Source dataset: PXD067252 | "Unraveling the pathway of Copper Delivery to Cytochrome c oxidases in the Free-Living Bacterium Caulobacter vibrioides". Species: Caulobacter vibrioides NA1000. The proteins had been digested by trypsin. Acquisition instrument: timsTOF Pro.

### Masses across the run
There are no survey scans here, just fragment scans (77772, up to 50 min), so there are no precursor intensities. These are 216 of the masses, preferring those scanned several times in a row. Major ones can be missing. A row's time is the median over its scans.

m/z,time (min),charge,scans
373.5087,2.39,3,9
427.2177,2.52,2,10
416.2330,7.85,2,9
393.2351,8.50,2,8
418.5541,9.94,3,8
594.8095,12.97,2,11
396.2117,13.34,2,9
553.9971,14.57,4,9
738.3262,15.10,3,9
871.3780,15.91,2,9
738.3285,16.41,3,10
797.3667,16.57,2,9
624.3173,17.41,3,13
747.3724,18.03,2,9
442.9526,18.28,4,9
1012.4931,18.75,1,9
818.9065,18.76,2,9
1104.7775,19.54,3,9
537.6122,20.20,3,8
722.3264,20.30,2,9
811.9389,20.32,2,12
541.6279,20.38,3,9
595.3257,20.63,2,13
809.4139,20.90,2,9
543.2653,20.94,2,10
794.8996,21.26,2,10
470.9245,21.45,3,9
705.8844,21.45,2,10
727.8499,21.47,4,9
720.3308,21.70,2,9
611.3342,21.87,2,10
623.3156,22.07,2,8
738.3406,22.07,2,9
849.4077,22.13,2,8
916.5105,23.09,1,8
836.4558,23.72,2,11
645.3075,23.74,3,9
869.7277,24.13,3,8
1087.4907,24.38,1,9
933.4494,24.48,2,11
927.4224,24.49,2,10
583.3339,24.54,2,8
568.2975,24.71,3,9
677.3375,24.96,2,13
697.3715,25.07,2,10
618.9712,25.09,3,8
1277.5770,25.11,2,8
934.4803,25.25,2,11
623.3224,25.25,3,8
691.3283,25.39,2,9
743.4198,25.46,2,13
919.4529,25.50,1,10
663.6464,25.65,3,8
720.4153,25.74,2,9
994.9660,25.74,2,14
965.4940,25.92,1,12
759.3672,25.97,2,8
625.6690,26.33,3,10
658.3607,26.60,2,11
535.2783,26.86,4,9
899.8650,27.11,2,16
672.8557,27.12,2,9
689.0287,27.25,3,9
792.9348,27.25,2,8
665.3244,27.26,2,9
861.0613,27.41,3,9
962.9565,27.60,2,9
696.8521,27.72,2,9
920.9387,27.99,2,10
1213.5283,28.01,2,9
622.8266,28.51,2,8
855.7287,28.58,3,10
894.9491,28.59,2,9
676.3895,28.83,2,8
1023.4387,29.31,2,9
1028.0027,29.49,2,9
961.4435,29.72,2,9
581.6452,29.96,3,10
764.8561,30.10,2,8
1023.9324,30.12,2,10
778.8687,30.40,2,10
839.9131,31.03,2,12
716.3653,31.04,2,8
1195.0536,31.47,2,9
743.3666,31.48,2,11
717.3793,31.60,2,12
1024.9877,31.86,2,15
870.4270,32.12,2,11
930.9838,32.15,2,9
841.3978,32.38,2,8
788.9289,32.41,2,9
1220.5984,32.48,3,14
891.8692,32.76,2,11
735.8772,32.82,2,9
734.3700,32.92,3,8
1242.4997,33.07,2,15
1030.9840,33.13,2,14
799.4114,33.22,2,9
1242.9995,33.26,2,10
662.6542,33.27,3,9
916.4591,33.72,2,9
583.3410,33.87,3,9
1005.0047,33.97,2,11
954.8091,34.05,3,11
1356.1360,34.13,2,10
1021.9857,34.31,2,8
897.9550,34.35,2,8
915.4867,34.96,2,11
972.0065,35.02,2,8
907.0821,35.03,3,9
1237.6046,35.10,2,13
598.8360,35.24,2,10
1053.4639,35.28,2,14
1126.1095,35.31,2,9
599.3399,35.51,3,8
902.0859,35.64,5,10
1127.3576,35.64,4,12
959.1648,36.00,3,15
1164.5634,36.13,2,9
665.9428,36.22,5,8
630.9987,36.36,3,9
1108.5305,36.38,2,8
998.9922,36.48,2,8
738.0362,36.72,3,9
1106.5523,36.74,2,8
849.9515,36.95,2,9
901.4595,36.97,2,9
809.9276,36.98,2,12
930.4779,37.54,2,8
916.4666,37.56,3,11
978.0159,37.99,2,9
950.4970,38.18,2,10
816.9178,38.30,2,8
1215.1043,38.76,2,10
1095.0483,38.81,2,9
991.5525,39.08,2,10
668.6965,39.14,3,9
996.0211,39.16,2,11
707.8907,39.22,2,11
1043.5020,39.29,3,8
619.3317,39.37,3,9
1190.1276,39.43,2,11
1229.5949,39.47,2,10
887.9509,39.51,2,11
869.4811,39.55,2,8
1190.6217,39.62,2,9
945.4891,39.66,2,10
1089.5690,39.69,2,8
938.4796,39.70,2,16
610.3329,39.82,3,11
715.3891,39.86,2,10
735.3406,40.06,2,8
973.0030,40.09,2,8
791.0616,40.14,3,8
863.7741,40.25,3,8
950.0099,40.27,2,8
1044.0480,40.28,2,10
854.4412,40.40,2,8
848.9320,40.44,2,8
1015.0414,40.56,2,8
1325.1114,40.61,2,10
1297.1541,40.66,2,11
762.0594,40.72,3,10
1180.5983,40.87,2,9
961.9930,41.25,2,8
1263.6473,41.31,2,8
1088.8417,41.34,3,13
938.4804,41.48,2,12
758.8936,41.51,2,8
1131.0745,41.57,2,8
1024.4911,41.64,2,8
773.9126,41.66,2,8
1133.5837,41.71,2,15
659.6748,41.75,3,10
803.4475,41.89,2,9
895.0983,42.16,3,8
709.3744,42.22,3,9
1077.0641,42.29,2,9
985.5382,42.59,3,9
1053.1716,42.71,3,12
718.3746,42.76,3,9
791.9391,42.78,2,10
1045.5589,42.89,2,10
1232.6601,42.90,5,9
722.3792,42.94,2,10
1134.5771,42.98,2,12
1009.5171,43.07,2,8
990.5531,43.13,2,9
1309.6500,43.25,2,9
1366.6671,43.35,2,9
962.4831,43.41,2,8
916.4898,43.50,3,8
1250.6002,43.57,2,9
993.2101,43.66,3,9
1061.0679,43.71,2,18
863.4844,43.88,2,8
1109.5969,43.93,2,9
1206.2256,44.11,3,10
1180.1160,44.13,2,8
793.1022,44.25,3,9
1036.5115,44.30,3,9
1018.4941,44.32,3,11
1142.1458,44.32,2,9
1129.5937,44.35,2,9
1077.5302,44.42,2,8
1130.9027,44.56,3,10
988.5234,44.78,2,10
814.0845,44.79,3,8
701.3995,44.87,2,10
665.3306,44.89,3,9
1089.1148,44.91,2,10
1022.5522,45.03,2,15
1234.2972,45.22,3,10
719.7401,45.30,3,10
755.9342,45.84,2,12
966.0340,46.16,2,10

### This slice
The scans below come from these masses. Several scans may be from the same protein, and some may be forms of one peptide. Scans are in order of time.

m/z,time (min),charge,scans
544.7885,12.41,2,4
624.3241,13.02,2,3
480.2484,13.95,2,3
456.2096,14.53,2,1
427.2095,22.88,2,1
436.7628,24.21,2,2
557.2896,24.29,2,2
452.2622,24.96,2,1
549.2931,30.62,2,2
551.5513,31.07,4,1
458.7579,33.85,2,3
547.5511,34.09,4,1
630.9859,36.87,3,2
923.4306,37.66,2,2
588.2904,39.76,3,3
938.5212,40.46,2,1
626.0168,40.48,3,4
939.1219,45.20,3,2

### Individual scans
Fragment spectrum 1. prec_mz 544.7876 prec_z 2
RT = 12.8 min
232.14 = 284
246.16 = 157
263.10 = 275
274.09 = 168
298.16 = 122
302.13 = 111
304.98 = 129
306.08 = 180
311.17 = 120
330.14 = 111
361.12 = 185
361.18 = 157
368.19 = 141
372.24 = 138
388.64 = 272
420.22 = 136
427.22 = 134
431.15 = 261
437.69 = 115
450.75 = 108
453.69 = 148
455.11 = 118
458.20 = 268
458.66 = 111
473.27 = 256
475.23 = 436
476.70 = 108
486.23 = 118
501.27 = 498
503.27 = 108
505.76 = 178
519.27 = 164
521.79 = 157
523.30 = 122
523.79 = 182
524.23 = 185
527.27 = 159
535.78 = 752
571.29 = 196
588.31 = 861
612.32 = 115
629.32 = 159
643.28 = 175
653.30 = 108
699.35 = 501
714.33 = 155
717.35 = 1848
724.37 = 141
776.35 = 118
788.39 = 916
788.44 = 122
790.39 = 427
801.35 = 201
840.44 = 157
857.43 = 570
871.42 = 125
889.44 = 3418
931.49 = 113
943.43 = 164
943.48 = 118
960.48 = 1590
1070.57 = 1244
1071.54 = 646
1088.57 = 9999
Best candidate: KATAELQN[Deamidated]GR (95%)
Annotation:
ion	m/z
y2	232.14
TAE internal	302.13
y3-NH3	330.14
y4-NH3	458.20
a5	473.27
y4	475.23
b5	501.27
precursor-H2O²⁺	535.78
y5-NH3	571.29
y5	588.31
y6-H2O	699.35
y6	717.35
y7	788.39
b8	857.43
y8-H2O	871.42
y8	889.44
y9	960.48
precursor	1088.57

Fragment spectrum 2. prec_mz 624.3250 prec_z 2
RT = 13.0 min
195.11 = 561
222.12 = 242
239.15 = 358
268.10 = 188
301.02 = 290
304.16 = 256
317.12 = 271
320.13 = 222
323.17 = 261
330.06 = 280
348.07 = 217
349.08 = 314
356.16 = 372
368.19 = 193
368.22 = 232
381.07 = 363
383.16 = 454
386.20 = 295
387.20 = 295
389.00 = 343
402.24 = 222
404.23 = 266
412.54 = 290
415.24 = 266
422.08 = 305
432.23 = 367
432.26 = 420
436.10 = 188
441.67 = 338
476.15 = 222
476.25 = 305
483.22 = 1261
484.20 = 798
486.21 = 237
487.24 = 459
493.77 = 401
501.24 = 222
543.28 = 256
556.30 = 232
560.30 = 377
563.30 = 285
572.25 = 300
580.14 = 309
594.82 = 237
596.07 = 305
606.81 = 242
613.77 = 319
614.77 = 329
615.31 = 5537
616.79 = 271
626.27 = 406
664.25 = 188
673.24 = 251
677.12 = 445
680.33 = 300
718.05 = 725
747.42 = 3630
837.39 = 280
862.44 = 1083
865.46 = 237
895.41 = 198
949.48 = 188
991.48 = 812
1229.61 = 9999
Best candidate: QKEDPAFKER (99%)
Annotation:
ion	m/z
b2-H2O	239.15
y2	304.16
b3-H2O	368.19
b3	386.20
y3-NH3	415.24
y3	432.26
AFKE internal	476.25
b4-H2O	483.22
b4-NH3	484.20
y8-H2O²⁺	487.24
b4	501.24
y9²⁺	560.30
precursor-H2O²⁺	615.31
y6	747.42
y7	862.44
y8	991.48

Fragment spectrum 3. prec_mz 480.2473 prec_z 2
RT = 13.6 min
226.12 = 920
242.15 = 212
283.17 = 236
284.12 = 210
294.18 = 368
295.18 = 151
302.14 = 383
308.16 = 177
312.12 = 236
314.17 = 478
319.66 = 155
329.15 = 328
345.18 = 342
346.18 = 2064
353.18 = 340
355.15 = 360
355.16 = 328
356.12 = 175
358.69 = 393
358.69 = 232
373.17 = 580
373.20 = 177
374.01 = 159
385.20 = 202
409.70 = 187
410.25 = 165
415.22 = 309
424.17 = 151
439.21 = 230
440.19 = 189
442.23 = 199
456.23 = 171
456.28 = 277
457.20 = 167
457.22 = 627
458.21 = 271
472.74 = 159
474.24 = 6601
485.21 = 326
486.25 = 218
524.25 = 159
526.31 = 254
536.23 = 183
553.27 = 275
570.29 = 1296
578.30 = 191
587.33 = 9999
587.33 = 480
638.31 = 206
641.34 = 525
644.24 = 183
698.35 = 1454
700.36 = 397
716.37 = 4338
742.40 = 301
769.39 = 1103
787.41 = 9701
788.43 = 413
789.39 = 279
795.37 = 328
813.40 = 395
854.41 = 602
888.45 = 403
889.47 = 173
Best candidate: ATAELQNGR (99%)
Annotation:
ion	m/z
b3-H2O	226.12
LQ internal	242.15
AEL internal	314.17
y3-NH3	329.15
y3	346.18
b4-H2O	355.16
y6²⁺	358.69
b4	373.17
y7-H2O²⁺	385.20
TAEL internal	415.22
AELQ internal	442.23
y4-H2O	456.23
y4-NH3	457.22
y4	474.24
b5	486.25
y5-NH3	570.29
y5	587.33
y6-H2O	698.35
y6	716.37
y7-H2O	769.39
y7	787.41
y8	888.45

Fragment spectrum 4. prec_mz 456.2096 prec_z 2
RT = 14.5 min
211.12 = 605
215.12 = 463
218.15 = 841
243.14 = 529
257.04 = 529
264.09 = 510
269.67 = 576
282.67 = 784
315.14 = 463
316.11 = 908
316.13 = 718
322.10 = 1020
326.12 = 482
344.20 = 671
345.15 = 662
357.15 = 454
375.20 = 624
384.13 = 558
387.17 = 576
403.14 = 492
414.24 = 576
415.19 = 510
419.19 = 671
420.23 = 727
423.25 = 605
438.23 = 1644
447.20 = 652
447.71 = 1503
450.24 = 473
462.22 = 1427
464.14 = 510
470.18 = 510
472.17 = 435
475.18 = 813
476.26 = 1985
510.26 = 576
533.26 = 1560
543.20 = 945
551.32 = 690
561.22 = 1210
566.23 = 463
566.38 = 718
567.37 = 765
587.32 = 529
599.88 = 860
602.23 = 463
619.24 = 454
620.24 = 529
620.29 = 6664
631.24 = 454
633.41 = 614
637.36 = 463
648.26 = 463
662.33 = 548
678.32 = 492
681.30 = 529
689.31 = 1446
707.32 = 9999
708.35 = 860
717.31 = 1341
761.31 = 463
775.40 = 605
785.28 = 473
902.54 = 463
Best candidate: GFSSADEAK (99%)
Annotation:
ion	m/z
y2	218.15
ADE internal	316.11
y8-NH3²⁺	419.19
precursor-H2O²⁺	447.20
precursor-NH3²⁺	447.71
y4	462.22
y5	533.26
y6	620.29
y7-H2O	689.31
y7	707.32

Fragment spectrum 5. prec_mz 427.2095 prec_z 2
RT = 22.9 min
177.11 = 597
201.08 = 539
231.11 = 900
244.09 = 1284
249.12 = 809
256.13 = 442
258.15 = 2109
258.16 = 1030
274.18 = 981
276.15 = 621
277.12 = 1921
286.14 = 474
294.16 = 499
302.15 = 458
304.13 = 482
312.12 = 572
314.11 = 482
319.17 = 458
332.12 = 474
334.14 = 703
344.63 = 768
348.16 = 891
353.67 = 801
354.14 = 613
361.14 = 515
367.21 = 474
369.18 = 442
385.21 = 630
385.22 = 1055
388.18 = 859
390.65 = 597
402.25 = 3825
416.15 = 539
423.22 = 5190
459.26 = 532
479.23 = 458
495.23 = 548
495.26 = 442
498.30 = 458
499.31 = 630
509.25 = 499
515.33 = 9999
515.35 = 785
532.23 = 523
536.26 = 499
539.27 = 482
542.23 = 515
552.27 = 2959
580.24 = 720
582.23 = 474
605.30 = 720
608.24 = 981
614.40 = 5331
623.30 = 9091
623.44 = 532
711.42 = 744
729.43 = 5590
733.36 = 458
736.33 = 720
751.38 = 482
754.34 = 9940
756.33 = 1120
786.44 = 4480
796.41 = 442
Best candidate: VMAEFEK (99%)
Annotation:
ion	m/z
y2-H2O	258.15
y2	276.15
b3	302.15
AEF internal	348.16
y3	423.22
y4	552.27
y5-H2O	605.30
y5	623.30
y6-H2O	736.33
y6	754.34

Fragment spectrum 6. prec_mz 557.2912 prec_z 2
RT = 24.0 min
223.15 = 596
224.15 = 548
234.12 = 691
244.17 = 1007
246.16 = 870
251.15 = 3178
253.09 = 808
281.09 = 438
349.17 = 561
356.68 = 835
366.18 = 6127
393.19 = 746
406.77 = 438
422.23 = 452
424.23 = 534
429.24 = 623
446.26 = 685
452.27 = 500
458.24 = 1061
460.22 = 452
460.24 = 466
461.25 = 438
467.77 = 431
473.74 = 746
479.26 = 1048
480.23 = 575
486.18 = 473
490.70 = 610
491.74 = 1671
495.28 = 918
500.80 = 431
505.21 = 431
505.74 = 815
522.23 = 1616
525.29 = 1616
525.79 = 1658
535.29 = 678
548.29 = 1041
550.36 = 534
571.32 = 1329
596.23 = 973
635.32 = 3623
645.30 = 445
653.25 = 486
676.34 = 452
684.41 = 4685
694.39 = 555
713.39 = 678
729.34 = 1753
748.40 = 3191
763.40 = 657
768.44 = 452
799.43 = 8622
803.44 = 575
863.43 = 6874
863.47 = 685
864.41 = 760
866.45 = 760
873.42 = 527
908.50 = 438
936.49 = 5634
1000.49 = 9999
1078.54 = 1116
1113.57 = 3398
Best candidate: LHDLIEM[Oxidation]AR (99%)
Annotation:
ion	m/z
a2	223.15
y2	246.16
b2	251.15
b3	366.18
y3	393.19
b4-H2O	461.25
b4	479.26
y8-H2O²⁺	491.74
y4-NH3	505.21
y4	522.23
precursor-CH4SO²⁺	525.29
precursor-CH4SO²⁺ M+1	525.79
precursor-H2O²⁺	548.29
y5-CH4SO	571.32
y5	635.32
y6-CH4SO	684.41
y6	748.40
y7-CH4SO	799.43
y7	863.43
y8-CH4SO	936.49
y8	1000.49
precursor	1113.57

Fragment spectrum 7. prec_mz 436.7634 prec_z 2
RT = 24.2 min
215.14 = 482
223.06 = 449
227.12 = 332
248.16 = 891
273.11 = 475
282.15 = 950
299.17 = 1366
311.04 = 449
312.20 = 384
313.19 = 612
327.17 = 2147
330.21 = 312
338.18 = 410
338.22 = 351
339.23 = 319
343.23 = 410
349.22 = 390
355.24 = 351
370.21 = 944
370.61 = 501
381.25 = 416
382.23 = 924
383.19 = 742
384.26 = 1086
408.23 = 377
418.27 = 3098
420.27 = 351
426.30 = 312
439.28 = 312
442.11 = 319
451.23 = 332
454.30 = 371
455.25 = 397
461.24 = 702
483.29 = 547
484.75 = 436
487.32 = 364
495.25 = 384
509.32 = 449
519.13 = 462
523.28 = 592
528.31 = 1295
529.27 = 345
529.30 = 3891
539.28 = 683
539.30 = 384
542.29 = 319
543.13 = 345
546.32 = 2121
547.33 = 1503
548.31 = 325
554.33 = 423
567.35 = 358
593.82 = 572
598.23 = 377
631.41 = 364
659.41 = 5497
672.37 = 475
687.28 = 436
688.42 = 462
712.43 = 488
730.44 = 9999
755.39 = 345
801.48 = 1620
Best candidate: AAALQGLTK (99%)
Annotation:
ion	m/z
y2	248.16
LQG internal	299.17
y6²⁺	330.21
y3-H2O	343.23
ALQG internal	370.21
y4	418.27
b6-NH3	495.25
y5-H2O	528.31
y5-NH3	529.30
y5	546.32
y6	659.41
y7-H2O	712.43
y7	730.44
y8	801.48

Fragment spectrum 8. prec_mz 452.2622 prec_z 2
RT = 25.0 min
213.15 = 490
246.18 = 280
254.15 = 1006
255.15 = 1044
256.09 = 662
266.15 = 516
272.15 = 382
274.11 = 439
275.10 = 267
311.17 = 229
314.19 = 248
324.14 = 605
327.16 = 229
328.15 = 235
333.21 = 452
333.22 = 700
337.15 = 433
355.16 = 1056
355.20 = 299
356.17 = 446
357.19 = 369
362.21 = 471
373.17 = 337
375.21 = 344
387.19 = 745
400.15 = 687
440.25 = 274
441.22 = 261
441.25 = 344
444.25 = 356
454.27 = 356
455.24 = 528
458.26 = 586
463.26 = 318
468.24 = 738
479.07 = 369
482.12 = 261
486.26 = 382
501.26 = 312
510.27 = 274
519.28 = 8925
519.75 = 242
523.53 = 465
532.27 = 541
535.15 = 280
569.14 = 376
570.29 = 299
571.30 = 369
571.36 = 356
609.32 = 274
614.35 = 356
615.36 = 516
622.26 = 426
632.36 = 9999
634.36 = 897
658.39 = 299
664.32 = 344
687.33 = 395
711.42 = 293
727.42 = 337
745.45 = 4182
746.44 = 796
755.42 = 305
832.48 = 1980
Best candidate: ASIIGESVK (99%)
Annotation:
ion	m/z
y2	246.18
b3-H2O	254.15
y3	333.22
GESV internal	373.17
IGES internal	387.19
y4-H2O	444.25
y5-H2O	501.26
y5	519.28
b6	571.30
y6-H2O	614.35
y6	632.36
y7	745.45
y8	832.48

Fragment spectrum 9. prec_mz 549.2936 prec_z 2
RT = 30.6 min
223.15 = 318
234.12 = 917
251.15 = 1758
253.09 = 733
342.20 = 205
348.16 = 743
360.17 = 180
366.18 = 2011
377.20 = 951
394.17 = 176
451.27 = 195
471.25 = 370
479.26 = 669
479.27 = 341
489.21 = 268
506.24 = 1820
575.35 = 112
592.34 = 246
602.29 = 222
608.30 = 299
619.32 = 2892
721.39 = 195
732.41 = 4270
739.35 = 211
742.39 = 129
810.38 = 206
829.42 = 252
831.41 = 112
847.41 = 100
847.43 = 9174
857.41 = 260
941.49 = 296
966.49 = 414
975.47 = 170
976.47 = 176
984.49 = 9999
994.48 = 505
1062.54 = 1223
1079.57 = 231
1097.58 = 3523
Relative to scan 6, the neutral mass is about 16.00 Da lighter. The peaks in common include that scan's b2, b3 and b4. Moved by the same mass: scan 6's y3 to 377.20, y4 to 506.24, y5 to 619.32, y6 to 732.41, y7 to 847.43.
Best candidate: LHDLIEMAR (99%)
Annotation:
ion	m/z
a2	223.15
b2	251.15
HD internal	253.09
DLI internal	342.20
b3-H2O	348.16
y3-NH3	360.17
b3	366.18
y3	377.20
a4	451.27
DLIE internal	471.25
b4	479.26
y4-NH3	489.21
y4	506.24
b5	592.34
y5	619.32
b6	721.39
y6	732.41
y7-H2O	829.42
y7	847.43
y8-H2O	966.49
y8	984.49
precursor	1097.58

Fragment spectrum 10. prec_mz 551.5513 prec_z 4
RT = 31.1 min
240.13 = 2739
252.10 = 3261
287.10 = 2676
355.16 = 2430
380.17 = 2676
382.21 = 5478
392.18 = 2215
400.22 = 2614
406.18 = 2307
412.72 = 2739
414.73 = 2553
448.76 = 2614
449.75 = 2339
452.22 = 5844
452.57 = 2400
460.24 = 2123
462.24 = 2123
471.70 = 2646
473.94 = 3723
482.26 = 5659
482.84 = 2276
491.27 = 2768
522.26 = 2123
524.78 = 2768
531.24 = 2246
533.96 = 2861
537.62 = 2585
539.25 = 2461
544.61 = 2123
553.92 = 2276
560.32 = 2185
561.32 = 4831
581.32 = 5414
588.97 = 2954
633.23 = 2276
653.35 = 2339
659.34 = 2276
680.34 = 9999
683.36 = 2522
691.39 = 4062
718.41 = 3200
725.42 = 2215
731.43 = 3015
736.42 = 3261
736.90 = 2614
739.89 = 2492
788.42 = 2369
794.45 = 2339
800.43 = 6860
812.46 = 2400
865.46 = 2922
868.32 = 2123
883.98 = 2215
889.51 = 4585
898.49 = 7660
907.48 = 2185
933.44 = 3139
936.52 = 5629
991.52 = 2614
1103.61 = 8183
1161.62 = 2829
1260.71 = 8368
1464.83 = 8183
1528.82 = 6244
Best candidate: VLIDYAGPNVAKPM[Oxidation]HVGHLR (90%)
Annotation:
ion	m/z
PNVA internal	382.21
IDY internal	392.18
y13³⁺	491.27
y15³⁺	533.96
y10²⁺	581.32
y6	718.41
y13²⁺	736.42
y15²⁺	800.43
y7	865.46
y10	1161.62
y11	1260.71
y14-CH4SO	1464.83
y14	1528.82

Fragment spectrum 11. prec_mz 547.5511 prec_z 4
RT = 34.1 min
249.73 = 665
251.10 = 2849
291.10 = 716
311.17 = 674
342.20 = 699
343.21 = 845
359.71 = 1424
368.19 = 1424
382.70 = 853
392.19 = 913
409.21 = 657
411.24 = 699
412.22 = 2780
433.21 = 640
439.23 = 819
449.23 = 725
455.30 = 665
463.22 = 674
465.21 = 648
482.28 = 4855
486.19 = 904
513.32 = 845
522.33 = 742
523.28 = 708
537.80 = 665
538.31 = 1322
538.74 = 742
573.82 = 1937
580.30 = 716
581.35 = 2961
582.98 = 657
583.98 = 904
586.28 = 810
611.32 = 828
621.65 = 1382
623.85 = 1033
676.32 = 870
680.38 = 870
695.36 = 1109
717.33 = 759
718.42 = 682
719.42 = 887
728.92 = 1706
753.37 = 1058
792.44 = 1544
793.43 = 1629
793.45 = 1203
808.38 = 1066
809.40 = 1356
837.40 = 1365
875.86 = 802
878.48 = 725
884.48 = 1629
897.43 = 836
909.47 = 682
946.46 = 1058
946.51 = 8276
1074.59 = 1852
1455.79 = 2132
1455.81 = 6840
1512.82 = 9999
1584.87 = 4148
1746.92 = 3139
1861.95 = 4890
Compared with scan 10, the neutral mass is about 16.00 Da lighter. Shared peaks include that scan's y6. Moved by the same mass, divided by the ion's charge: scan 10's y14 to 1512.82, y15²⁺ to 792.44.
Best candidate: VLIDYAGPNVAKPMHVGHLR (99%)
Annotation:
ion	m/z
LID internal	342.20
y6²⁺	359.71
GPNV internal	368.19
IDYA internal	463.22
y4	482.28
y9²⁺	537.80
y5	581.35
y16³⁺	582.98
y6	718.42
y15²⁺	792.44
y8	946.51
y9	1074.59
y13	1455.79
y14	1512.82
y16	1746.92
y17	1861.95

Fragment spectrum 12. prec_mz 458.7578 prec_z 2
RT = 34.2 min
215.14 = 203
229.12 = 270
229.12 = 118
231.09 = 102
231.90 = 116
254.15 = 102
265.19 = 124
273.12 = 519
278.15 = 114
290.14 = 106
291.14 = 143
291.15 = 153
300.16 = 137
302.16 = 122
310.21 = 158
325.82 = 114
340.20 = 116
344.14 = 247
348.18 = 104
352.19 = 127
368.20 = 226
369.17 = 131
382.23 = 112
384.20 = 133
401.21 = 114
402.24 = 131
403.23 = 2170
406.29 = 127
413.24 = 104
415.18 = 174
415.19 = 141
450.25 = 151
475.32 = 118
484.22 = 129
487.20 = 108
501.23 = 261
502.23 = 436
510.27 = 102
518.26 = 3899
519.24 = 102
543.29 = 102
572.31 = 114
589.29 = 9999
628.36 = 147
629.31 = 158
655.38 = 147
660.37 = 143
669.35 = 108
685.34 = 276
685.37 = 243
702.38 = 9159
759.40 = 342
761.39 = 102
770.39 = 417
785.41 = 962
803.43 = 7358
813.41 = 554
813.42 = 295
Best candidate: ITLADLDR (99%)
Annotation:
ion	m/z
b2	215.14
DL internal	229.12
y2-NH3	273.12
LAD internal	300.16
DLD internal	344.14
y3	403.23
ADLD internal	415.18
y4-NH3	501.23
y4	518.26
y5	589.29
y6-NH3	685.34
y6	702.38
y7-H2O	785.41
y7	803.43

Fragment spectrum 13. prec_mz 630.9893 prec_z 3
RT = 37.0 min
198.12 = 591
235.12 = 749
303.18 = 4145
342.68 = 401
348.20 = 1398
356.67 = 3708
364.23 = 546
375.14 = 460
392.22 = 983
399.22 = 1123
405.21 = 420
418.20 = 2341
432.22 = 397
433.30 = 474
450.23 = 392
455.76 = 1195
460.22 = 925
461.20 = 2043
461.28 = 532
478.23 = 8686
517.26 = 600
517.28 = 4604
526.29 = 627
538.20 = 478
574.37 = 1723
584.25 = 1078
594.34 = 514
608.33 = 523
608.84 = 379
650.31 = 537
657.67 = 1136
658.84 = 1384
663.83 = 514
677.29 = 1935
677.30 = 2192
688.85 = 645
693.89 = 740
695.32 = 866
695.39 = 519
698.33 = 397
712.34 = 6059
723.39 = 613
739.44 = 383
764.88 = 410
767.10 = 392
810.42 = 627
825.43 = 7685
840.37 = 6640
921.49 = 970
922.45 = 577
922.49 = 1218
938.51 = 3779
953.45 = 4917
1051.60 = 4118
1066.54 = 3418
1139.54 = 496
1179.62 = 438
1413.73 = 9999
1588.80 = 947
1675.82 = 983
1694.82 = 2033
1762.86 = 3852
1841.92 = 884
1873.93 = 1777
Best candidate: KSFDPHLILYC[Carbamidomethyl]VDQR (99%)
Annotation:
ion	m/z
b2-H2O	198.12
PH internal	235.12
y2	303.18
PHL internal	348.20
b6²⁺	356.67
y3	418.20
b4-H2O	460.22
b4-NH3	461.20
PHLI internal	461.28
b4	478.23
y4	517.28
YC[Carbamidomethyl]VD internal	538.20
PHLIL internal	574.37
y10²⁺	658.84
y5	677.30
b6-NH3	695.32
b6	712.34
y12²⁺	764.88
b7	825.43
y6	840.37
b8-NH3	921.49
b8	938.51
y7	953.45
b9	1051.60
y8	1066.54
y9	1179.62
y11	1413.73
b13	1588.80
y13	1675.82
y14	1762.86

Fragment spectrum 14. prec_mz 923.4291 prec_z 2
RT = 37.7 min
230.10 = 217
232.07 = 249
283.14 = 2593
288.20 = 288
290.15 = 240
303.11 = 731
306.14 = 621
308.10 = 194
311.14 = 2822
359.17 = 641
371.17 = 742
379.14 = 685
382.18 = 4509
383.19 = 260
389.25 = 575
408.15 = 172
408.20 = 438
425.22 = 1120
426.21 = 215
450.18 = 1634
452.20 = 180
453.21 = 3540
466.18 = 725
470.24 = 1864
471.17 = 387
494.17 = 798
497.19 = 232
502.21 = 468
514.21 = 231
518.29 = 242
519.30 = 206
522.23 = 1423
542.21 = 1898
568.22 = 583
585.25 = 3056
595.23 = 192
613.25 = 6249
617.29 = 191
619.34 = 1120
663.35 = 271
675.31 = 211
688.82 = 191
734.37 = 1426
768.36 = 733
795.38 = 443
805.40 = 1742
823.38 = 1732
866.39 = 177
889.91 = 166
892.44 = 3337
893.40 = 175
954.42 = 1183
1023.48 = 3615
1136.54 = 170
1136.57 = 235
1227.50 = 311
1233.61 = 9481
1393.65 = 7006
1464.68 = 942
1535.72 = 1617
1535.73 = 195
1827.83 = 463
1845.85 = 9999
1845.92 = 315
Best candidate: FYAAC[Carbamidomethyl]PIMSADTETLR (99%)
Annotation:
ion	m/z
AC[Carbamidomethyl] internal	232.07
a2	283.14
y2	288.20
AAC[Carbamidomethyl] internal	303.11
YAA internal	306.14
b2	311.14
C[Carbamidomethyl]PI internal	371.17
b3	382.18
y3	389.25
a4	425.22
b4	453.21
YAAC[Carbamidomethyl] internal	466.18
C[Carbamidomethyl]PIM internal	502.21
y4	518.29
a5	585.25
b5-H2O	595.23
b5	613.25
y5	619.34
y12-NH3²⁺	688.82
y6	734.37
y14²⁺	768.36
a7	795.38
y7	805.40
b7	823.38
y8	892.44
b8	954.42
y9	1023.48
y10	1136.57
b11	1227.50
y11	1233.61
y12	1393.65
y13	1464.68
y14	1535.72
precursor	1845.85

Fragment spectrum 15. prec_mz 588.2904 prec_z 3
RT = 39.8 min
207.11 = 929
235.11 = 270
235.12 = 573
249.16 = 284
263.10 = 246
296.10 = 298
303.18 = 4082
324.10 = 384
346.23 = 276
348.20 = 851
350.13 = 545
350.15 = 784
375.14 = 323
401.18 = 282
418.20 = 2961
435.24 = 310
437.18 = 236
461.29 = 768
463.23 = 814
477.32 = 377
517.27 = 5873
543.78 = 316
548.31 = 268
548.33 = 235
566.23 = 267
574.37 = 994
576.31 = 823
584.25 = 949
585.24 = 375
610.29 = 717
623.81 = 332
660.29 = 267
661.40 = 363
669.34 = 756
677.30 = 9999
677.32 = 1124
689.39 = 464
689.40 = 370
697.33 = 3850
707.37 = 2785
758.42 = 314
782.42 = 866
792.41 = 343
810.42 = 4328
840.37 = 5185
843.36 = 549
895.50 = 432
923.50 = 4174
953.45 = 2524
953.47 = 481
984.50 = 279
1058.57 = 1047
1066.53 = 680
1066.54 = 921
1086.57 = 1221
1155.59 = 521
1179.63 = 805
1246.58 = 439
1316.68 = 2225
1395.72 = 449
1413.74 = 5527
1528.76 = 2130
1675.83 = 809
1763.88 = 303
Relative to scan 13, the neutral mass is about 128.10 Da lighter. Recurring here: scan 13's y4, y5, y6, y7, y8, y9, y11 and y13. Moved by the same mass: that scan's b4 to 350.13 (b3 here), b6 to 584.25 (b5 here), b7 to 697.33 (b6 here), b8 to 810.42 (b7 here), b9 to 923.50 (b8 here).
Best candidate: SFDPHLILYC[Carbamidomethyl]VDQR (99%)
Annotation:
ion	m/z
a2	207.11
b2	235.11
PH internal	235.12
FD internal	263.10
YC[Carbamidomethyl]-CO internal	296.10
y2	303.18
YC[Carbamidomethyl] internal	324.10
PHL internal	348.20
b3	350.13
DPH internal	350.15
y3-NH3	401.18
y3	418.20
LYC[Carbamidomethyl] internal	437.18
PHLI internal	461.29
HLIL internal	477.32
y4	517.27
b9²⁺	543.78
b5-H2O	566.23
PHLIL internal	574.37
b5	584.25
b10²⁺	623.81
a6	669.34
y5	677.30
b6	697.33
y11²⁺	707.37
a7	782.42
b7-H2O	792.41
b7	810.42
y6	840.37
a8	895.50
b8	923.50
y7	953.45
a9	1058.57
y8	1066.54
b9	1086.57
y9	1179.63
b10	1246.58
y10	1316.68
y11-H2O	1395.72
y11	1413.74
y12	1528.76
y13	1675.83

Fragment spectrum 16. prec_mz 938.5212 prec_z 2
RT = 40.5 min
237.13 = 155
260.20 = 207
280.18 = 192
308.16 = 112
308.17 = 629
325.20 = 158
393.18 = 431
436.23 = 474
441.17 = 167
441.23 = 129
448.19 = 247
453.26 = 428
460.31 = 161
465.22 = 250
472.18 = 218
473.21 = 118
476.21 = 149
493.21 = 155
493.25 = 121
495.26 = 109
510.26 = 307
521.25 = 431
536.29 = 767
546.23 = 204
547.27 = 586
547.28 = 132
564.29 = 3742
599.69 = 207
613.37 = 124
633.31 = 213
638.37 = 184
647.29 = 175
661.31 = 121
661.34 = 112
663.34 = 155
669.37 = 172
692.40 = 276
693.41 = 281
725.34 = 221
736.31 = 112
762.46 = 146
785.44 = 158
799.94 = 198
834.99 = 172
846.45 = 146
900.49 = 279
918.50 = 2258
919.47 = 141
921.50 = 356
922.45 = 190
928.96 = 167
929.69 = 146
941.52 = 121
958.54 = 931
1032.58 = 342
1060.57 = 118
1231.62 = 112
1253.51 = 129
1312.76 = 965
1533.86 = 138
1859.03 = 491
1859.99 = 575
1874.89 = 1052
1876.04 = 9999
Best candidate: AHVQQPLAIPETMSLLK (99%)
Annotation:
ion	m/z
y2	260.20
a3	280.18
b3	308.17
b4	436.23
IPET internal	441.23
y4	460.31
a5	536.29
PETMS internal	546.23
b5-NH3	547.27
b5	564.29
b6	661.34
y6	692.40
y8-H2O	900.49
y8	918.50
b9-NH3	941.52
b9	958.54
y12	1312.76
precursor	1876.04

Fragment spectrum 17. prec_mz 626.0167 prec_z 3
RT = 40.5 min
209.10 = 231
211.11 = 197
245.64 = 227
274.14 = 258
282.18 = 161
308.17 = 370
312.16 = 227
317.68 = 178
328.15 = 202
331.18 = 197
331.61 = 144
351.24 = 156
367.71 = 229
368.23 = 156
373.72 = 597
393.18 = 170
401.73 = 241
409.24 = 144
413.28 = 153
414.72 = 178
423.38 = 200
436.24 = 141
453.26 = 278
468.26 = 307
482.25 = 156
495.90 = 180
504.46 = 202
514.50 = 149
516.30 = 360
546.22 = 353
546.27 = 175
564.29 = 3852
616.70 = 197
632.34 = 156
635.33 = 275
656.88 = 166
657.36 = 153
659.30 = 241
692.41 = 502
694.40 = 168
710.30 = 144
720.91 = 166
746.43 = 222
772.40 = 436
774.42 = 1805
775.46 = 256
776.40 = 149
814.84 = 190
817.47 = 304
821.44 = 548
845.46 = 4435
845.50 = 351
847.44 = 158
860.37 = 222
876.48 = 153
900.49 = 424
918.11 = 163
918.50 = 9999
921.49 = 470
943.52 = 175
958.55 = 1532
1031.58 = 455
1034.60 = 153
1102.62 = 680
The same neutral mass as scan 16, in a different charge state and at about the same time. The peaks in common include that scan's b3, b5, b9, y6 and y8.
Best candidate: AHVQQPLAIPETMSLLK (99%)
Annotation:
ion	m/z
b2	209.10
b5-NH3²⁺	274.14
PLA internal	282.18
b3	308.17
PET internal	328.15
b6²⁺	331.18
b8-NH3²⁺	414.72
y9²⁺	516.30
b5-H2O	546.27
b5	564.29
y12²⁺	656.88
y6	692.41
y13²⁺	720.91
b7	774.42
a8	817.47
y7	821.44
b8	845.46
y8-H2O	900.49
y8	918.50
b9	958.55
y9	1031.58
y10	1102.62

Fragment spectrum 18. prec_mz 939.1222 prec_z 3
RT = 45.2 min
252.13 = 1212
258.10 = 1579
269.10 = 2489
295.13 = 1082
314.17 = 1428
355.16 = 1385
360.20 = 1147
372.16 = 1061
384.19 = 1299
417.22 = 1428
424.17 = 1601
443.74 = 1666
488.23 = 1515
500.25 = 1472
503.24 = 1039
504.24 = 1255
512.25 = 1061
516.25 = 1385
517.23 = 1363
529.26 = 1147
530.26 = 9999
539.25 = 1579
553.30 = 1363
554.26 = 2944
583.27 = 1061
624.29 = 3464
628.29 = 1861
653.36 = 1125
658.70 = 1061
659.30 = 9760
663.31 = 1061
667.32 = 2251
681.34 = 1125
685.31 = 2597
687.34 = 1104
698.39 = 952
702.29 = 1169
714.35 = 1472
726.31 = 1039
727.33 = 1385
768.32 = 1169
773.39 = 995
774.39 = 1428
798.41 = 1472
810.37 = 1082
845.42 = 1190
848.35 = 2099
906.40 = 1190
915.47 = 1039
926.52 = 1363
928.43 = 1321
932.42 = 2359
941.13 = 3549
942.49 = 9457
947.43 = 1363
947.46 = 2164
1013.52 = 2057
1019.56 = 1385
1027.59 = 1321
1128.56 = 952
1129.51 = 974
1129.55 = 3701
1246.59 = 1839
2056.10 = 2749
Best candidate: NTSVTSEEVEAVLAEGADAGLIEPEER (90%)
Annotation:
ion	m/z
b4-H2O	384.19
b5	503.24
y4-H2O	512.25
y4	530.26
y5	659.30
b7-NH3	702.29
b8	848.35
y8	942.49
b9	947.43
y9	1013.52
y10	1128.56
b11-H2O	1129.51
b12	1246.59

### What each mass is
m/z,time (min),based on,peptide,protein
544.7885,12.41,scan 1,KATAELQN[Deamidated]GR,argS
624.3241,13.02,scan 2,QKEDPAFKER,argS
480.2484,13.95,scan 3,ATAELQNGR,argS
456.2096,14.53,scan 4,GFSSADEAK,argS
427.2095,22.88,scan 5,VMAEFEK,argS
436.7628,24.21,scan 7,AAALQGLTK,astB1
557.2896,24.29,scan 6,LHDLIEM[Oxidation]AR,argS
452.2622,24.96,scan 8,ASIIGESVK,argS
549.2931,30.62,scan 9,LHDLIEMAR,argS
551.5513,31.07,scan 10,VLIDYAGPNVAKPM[Oxidation]HVGHLR,argS
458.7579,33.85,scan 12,ITLADLDR,argS
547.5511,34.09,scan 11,VLIDYAGPNVAKPMHVGHLR,argS
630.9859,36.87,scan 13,KSFDPHLILYC[Carbamidomethyl]VDQR,argS
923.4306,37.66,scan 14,FYAAC[Carbamidomethyl]PIMSADTETLR,argS
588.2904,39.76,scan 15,SFDPHLILYC[Carbamidomethyl]VDQR,argS
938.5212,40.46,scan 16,AHVQQPLAIPETMSLLK,Magnesium and cobalt efflux protein corC-like protein (A0A0H3C5Q3)
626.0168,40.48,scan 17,AHVQQPLAIPETMSLLK,Magnesium and cobalt efflux protein corC-like protein (A0A0H3C5Q3)
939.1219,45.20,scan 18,NTSVTSEEVEAVLAEGADAGLIEPEER,Magnesium and cobalt efflux protein corC-like protein (A0A0H3C5Q3)

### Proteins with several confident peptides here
- Scans 1, 2, 3, 4, 5, 6, 8, 9, 10, 11, 12, 13, 14 and 15: 12 peptides of Arginine--tRNA ligase (argS, B8H4W0). These scans cover residues 116-144, 194-209, 211-218, 227-236, 239-248, 350-364, 413-421 and 556-571 of its 600 residues.
- Scans 16, 17 and 18: 2 peptides of Magnesium and cobalt efflux protein corC-like protein (CCNA_00369, A0A0H3C5Q3). These scans cover residues 175-201 and 283-299 of its 437 residues.